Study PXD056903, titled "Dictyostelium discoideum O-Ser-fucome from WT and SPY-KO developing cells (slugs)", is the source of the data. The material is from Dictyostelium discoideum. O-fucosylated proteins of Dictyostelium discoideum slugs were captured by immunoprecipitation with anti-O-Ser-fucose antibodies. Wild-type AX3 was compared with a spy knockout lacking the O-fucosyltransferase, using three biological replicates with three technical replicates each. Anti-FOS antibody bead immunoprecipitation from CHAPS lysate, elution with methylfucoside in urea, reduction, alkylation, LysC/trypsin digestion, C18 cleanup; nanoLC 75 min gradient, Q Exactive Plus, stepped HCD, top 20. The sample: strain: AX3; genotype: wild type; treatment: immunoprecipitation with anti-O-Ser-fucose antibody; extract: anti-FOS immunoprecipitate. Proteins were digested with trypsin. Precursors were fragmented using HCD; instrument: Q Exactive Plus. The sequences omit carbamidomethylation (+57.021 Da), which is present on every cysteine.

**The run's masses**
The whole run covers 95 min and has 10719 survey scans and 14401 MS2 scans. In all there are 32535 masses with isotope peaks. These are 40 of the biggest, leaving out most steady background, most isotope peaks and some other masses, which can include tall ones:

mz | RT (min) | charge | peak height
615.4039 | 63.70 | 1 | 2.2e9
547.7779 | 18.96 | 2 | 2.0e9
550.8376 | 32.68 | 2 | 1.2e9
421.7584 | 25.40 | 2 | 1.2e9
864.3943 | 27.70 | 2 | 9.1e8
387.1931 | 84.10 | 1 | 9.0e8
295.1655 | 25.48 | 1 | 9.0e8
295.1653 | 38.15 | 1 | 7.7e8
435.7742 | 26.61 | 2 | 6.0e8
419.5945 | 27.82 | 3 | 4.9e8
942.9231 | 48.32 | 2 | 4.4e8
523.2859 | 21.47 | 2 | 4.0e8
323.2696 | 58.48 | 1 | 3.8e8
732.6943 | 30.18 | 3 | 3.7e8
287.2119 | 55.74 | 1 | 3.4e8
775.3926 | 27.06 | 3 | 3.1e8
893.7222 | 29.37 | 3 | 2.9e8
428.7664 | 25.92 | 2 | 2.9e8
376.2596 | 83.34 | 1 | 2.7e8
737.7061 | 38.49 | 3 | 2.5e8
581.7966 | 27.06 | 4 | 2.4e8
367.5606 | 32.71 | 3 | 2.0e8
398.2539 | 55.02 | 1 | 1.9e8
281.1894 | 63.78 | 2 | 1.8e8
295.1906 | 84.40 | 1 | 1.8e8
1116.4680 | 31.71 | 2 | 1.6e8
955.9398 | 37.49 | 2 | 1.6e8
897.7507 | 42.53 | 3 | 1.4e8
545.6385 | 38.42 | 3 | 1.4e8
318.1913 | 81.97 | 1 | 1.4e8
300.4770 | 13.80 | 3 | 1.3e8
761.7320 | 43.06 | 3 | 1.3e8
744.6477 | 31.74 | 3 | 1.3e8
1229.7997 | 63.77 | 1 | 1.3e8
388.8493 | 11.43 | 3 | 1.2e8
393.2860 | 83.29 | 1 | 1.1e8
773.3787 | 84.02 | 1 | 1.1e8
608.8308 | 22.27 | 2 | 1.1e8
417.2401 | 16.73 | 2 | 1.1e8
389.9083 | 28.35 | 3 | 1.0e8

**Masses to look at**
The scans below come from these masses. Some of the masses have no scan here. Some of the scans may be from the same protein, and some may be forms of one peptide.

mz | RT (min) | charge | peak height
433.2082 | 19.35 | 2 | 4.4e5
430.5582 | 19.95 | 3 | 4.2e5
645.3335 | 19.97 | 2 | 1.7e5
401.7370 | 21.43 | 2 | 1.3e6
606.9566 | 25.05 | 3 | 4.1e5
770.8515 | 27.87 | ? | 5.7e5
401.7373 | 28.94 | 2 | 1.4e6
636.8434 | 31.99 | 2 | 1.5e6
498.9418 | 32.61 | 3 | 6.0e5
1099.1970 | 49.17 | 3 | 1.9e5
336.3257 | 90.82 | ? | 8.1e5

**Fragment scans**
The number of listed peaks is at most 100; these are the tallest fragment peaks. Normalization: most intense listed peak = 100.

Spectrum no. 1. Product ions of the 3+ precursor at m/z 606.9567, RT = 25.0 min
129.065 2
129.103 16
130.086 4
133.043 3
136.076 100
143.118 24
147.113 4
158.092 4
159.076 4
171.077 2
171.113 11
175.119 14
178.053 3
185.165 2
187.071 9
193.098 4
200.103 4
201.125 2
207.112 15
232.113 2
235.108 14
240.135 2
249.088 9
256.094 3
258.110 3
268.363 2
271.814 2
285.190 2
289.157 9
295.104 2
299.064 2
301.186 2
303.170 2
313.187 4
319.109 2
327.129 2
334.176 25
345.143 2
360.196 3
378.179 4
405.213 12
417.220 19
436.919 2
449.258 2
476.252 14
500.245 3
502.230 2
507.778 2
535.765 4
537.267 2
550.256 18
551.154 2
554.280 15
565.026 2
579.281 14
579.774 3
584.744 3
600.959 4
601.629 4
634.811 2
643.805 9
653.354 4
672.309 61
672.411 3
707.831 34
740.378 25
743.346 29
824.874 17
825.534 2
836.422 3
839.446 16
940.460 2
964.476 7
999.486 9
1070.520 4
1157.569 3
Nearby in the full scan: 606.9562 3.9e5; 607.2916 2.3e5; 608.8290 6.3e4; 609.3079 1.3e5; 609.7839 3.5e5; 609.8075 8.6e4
Fragment matches: {"y1": 175.119, "y2": 289.157, "y3": 360.196, "y4": 417.220, "y5": 554.280, "y6": 653.354, "y7": 740.378, "y8": 839.446, "y9": 999.486, "y9 2+": 500.245, "y10": 1070.520, "y10 2+": 535.765, "y11": 1157.569, "y11 2+": 579.281, "y12 2+": 643.805, "y13 2+": 672.309, "y14 2+": 707.831, "y15 2+": 743.346, "y16 2+": 824.874, "y16 3+": 550.256, "b2": 171.113, "b3": 334.176, "b4": 405.213, "b5": 476.252, "y1-NH3": 158.092, "a2": 143.118, "precursor-H2O 3+": 600.959, "int AG": 129.065, "int SA": 159.076, "int GE": 187.071, "int AAG": 200.103, "int YA-CO": 207.112, "int YA": 235.108, "int AGE": 258.110, "int SAC": 319.109, "int AGES": 345.143, "imm. C(cam)": 133.043, "imm. Y": 136.076}
Plausible peptides:
1) GLYAAGESACVSVHGANR - 99%

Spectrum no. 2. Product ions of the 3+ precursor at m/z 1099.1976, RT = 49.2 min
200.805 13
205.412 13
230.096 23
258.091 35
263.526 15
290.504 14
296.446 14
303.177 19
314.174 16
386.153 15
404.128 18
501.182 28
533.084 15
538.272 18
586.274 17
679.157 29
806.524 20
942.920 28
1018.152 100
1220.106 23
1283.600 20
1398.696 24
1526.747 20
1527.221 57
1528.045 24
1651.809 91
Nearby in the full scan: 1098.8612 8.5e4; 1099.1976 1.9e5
Fragment matches: {"y3": 303.177, "y12": 1283.600, "y16": 1651.809, "y22 2+": 1220.106, "y27 3+": 1018.152}
Plausible peptides:
1) AGLPCQDLEFVQFHPTGIYGSGCLITEGAR as its M+2 isotope - 60%

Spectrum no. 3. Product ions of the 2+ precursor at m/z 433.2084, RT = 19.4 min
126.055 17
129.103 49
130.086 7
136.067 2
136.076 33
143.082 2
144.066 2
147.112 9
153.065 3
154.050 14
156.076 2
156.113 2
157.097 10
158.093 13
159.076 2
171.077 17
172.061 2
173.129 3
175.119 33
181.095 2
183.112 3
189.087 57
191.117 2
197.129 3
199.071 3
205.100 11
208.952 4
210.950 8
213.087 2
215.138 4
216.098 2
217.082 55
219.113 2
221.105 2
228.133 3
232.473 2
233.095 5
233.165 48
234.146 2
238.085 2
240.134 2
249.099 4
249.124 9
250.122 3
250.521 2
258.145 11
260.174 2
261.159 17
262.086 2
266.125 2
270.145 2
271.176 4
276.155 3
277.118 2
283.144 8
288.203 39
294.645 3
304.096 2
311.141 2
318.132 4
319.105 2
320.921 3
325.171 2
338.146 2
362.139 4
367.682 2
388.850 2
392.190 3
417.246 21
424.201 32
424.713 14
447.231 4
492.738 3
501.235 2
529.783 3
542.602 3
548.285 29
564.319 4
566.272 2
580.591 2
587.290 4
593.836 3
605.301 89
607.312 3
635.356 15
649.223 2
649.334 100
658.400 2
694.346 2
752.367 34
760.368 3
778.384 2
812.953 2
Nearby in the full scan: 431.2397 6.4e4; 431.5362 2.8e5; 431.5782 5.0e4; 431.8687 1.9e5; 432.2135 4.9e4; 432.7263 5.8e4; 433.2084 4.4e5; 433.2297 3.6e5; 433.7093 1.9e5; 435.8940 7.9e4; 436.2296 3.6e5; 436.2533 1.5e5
Fragment matches: {"y1": 175.119, "y2": 288.203, "y3": 417.246, "y4": 548.285, "y5": 649.334, "y5 2+": 325.171, "y6": 778.384, "b2": 217.082, "b3": 318.132, "y1-NH3": 158.093, "y2-NH3": 271.176, "y6-H2O": 760.368, "b2-H2O": 199.071, "a2": 189.087, "precursor-H2O 2+": 424.201, "int TM-CO": 205.100, "int TM": 233.095, "int ETM": 362.139}
Plausible peptides:
1) SETMEIR - 99%

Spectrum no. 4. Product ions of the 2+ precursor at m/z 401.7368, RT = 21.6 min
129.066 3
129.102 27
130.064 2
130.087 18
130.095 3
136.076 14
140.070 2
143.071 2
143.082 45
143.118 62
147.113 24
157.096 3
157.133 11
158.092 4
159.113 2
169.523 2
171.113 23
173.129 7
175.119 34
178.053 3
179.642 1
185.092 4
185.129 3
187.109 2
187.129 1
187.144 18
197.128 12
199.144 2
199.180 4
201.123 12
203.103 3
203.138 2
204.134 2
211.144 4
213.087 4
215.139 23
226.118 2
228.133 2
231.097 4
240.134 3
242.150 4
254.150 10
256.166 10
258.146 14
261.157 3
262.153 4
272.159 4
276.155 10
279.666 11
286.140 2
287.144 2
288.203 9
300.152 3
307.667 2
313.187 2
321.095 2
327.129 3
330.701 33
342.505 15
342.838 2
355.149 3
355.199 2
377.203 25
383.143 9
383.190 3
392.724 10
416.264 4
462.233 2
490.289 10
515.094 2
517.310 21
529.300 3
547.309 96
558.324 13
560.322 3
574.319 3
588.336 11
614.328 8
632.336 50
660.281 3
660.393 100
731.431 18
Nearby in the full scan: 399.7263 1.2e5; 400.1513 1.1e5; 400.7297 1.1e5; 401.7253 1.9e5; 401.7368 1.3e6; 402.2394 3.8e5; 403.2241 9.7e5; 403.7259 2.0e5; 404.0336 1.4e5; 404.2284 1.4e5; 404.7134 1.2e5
Fragment matches: {"y1": 147.113, "y2": 276.155, "y3": 377.203, "y4": 490.289, "y5": 547.309, "y6": 660.393, "y6 2+": 330.701, "y7": 731.431, "b2": 143.082, "b3": 256.166, "b4": 313.187, "y1-H2O": 129.102, "y1-NH3": 130.087, "y2-H2O": 258.146, "y5-H2O": 529.300, "int LG-CO": 143.118, "int AL-CO": 157.133, "int LG": 171.113, "int AL": 185.129, "int LT-CO": 187.144, "int LT-H2O": 197.128, "int TE-CO": 203.103, "int TE-H2O": 213.087, "int LT": 215.139, "int TE": 231.097, "int ALG": 242.150, "int GLT-H2O": 254.150, "int GLT": 272.159}
Plausible peptides:
1) AALGLTEK - 99%

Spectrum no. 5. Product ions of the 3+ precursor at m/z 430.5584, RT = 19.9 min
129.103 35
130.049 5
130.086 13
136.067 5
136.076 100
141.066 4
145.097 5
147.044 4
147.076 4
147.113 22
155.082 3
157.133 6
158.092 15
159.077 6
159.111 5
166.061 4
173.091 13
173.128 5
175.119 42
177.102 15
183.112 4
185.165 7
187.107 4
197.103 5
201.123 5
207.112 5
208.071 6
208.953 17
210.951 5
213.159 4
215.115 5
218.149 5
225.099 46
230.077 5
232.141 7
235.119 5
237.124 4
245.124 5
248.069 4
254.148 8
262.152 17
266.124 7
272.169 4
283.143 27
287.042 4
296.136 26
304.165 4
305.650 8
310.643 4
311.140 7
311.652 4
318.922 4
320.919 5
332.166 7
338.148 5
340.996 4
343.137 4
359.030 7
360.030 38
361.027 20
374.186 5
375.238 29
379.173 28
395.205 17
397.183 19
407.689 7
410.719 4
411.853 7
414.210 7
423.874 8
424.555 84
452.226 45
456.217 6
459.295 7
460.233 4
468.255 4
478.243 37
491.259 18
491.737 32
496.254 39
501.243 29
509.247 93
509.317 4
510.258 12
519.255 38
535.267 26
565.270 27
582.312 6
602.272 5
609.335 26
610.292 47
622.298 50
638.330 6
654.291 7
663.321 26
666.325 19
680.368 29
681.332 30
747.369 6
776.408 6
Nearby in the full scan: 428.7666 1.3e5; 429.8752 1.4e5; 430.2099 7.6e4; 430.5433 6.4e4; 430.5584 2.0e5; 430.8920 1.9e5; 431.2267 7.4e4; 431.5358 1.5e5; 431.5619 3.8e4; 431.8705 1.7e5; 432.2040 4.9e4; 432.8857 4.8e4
Fragment matches: {"y1": 175.119, "y2": 232.141, "y3": 395.205, "y4": 452.226, "y5": 509.247, "y6": 610.292, "y6 2+": 305.650, "y7": 681.332, "b2": 225.099, "b3": 296.136, "b4": 397.183, "b5": 496.254, "b6": 609.335, "b7": 680.368, "y1-NH3": 158.092, "y2-NH3": 215.115, "y7-H2O": 663.321, "y7-H2O 2+": 332.166, "y8-H2O": 776.408, "b4-H2O": 379.173, "b5-H2O": 478.243, "b9-H2O 2+": 410.719, "a2": 197.103, "a5": 468.255, "precursor-H2O 3+": 424.555, "int TG-H2O": 141.066, "int AT-CO": 145.097, "int AT-H2O": 155.082, "int TG": 159.077, "int AT": 173.091, "int TV-CO": 173.128, "int TV-H2O": 183.112, "int VI-CO": 185.165, "int TV": 201.123, "int VI": 213.159, "imm. Y": 136.076}
Plausible peptides:
1) SHATVIATGGYGR - 99%

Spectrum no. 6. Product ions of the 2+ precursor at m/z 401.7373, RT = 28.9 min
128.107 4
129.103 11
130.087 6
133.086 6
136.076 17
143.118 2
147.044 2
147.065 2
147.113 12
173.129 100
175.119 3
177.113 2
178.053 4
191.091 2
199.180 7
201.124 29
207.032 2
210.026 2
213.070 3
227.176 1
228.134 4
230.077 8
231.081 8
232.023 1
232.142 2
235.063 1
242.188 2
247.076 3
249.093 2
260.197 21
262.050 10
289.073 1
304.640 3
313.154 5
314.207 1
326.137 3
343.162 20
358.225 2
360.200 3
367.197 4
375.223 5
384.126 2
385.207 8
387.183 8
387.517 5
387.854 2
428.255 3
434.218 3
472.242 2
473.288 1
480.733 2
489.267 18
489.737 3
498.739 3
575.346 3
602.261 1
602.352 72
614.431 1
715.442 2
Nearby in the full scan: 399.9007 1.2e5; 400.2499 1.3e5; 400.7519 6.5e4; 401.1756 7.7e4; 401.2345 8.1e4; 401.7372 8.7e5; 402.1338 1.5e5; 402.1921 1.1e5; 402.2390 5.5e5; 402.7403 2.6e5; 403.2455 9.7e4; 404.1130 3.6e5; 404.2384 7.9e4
Fragment matches: {"y1": 147.113, "y2": 260.197, "y3": 375.223, "y4": 489.267, "y5": 602.352, "y6": 715.442, "y6 2+": 358.225, "b2": 201.124, "b3": 314.207, "b4": 428.255, "y1-H2O": 129.103, "y1-NH3": 130.087, "y2-H2O": 242.188, "y4-NH3": 472.242, "a2": 173.129, "int LI-CO": 199.180, "int LI": 227.176, "int IN": 228.134, "int ND": 230.077, "int IND": 343.162}
Plausible peptides:
1) SLINDLK - 99%

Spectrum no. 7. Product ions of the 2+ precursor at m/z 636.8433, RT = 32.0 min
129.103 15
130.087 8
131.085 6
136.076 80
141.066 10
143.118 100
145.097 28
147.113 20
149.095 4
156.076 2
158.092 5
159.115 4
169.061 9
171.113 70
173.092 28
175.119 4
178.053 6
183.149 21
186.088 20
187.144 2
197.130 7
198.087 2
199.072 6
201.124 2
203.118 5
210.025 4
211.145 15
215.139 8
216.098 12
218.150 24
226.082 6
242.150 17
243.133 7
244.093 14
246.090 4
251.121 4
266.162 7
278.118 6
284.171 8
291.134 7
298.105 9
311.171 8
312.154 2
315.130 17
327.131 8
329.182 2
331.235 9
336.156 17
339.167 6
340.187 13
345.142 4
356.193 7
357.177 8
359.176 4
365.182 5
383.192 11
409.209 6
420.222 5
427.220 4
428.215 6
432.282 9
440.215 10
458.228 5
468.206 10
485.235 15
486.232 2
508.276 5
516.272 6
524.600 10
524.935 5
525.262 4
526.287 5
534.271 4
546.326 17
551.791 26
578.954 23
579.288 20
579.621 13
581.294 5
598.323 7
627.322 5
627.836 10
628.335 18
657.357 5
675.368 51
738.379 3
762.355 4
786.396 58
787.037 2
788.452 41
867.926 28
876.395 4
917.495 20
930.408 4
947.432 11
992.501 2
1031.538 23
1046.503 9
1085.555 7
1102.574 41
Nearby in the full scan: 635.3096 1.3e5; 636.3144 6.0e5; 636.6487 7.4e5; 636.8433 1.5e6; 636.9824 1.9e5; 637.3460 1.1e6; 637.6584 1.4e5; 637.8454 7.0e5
Fragment matches: {"y1": 147.113, "y2": 218.150, "y3": 331.235, "y4": 432.282, "y5": 546.326, "y6": 675.368, "y7": 788.452, "y8": 917.495, "y9": 1031.538, "y9 2+": 516.272, "y10": 1102.574, "y10 2+": 551.791, "b2": 171.113, "b3": 242.150, "b4": 356.193, "b5": 485.235, "b6": 598.323, "y1-H2O": 129.103, "y1-NH3": 130.087, "y2-NH3": 201.124, "y6-H2O": 657.357, "y6-H2O 2+": 329.182, "y10-NH3": 1085.555, "b4-NH3": 339.167, "b5-NH3": 468.206, "b6-NH3": 581.294, "a2": 143.118, "precursor-H2O 2+": 627.836, "precursor-NH3 2+": 628.335, "int AN-CO": 158.092, "int AN": 186.088, "int TL-CO": 187.144, "int TL-H2O": 197.130, "int NT-H2O": 198.087, "int TL": 215.139, "int NT": 216.098, "int NE-H2O": 226.082, "int EI": 243.133, "int NE": 244.093, "int ANE": 315.130, "int ENT-H2O": 327.131, "int ENT": 345.142, "int NEI": 357.177, "int ANEI": 428.215, "int IENT": 458.228}
Plausible peptides:
1) AVANEIENTLAK - 99%

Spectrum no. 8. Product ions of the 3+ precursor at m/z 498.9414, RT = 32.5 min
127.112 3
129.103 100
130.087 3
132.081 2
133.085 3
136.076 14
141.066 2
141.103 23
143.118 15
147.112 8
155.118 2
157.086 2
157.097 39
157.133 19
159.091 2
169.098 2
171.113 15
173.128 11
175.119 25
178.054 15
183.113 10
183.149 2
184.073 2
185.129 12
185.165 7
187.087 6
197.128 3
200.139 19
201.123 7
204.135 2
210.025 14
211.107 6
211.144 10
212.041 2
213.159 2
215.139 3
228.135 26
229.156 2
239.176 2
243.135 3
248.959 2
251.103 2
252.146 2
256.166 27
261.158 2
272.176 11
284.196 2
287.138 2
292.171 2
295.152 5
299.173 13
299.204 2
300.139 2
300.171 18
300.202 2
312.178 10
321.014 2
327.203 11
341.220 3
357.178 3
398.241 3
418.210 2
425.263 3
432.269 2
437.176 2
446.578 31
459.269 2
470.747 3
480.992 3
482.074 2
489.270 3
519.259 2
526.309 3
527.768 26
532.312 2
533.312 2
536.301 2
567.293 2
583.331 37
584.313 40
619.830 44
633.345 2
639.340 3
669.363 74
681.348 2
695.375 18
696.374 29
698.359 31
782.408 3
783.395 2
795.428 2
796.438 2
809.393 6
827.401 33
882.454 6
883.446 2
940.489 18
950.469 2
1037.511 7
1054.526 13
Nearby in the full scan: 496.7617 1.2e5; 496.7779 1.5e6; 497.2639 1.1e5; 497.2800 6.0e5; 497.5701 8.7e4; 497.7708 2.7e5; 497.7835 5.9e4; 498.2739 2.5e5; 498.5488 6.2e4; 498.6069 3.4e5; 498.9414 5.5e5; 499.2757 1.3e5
Fragment matches: {"y1": 175.119, "y2": 312.178, "y3": 425.263, "y4": 526.309, "y5": 583.331, "y5 2+": 292.171, "y6": 698.359, "y7": 827.401, "y8": 940.489, "y8 2+": 470.747, "y9": 1054.526, "y9 2+": 527.768, "y10 2+": 584.313, "y11 2+": 619.830, "y12 2+": 669.363, "y12 3+": 446.578, "b2": 157.097, "b3": 256.166, "b4": 327.203, "y2-NH3": 295.152, "y7-H2O": 809.393, "y9-NH3": 1037.511, "y9-NH3 2+": 519.259, "a2": 129.103, "int VA-CO": 143.118, "int AI-CO": 157.133, "int VA": 171.113, "int AI": 185.129, "int TI-H2O": 197.128, "int IN-CO": 200.139, "int TI": 215.139, "int IN": 228.135, "int LE": 243.135, "int VAI": 284.196, "int AIN": 299.173, "int INL": 341.220, "int NLE": 357.178, "int VAIN": 398.241}
Plausible peptides:
1) GVVAINLEDGTIHR as its M+1 isotope - 99%

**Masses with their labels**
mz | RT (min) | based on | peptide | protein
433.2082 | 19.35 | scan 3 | SETMEIR | sdhA
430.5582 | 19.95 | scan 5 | SHATVIATGGYGR | sdhA
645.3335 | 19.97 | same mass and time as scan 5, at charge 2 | SHATVIATGGYGR | sdhA
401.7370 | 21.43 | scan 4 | AALGLTEK | sdhA
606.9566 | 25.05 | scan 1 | GLYAAGESACVSVHGANR | sdhA
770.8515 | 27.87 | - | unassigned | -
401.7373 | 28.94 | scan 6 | SLINDLK | sdhA (or a close relative)
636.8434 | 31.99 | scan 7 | AVANEIENTLAK | sdhA
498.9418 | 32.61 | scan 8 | GVVAINLEDGTIHR as its M+1 isotope | sdhA
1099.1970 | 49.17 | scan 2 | AGLPCQDLEFVQFHPTGIYGSGCLITEGAR as its M+2 isotope (uncertain) | sdhA, if the peptide is right
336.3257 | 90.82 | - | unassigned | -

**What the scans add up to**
- Scans 1, 3, 4, 5, 6, 7 and 8: 7 peptides of Succinate dehydrogenase [ubiquinone] flavoprotein subunit, mitochondrial (sdhA, Q9U3X4). These scans cover residues 54-61, 211-224, 227-239, 324-330, 412-429, 444-455 and 523-529 of its 626 residues. 1 of the peptides could also come from a close relative. Scan 2 may belong here too.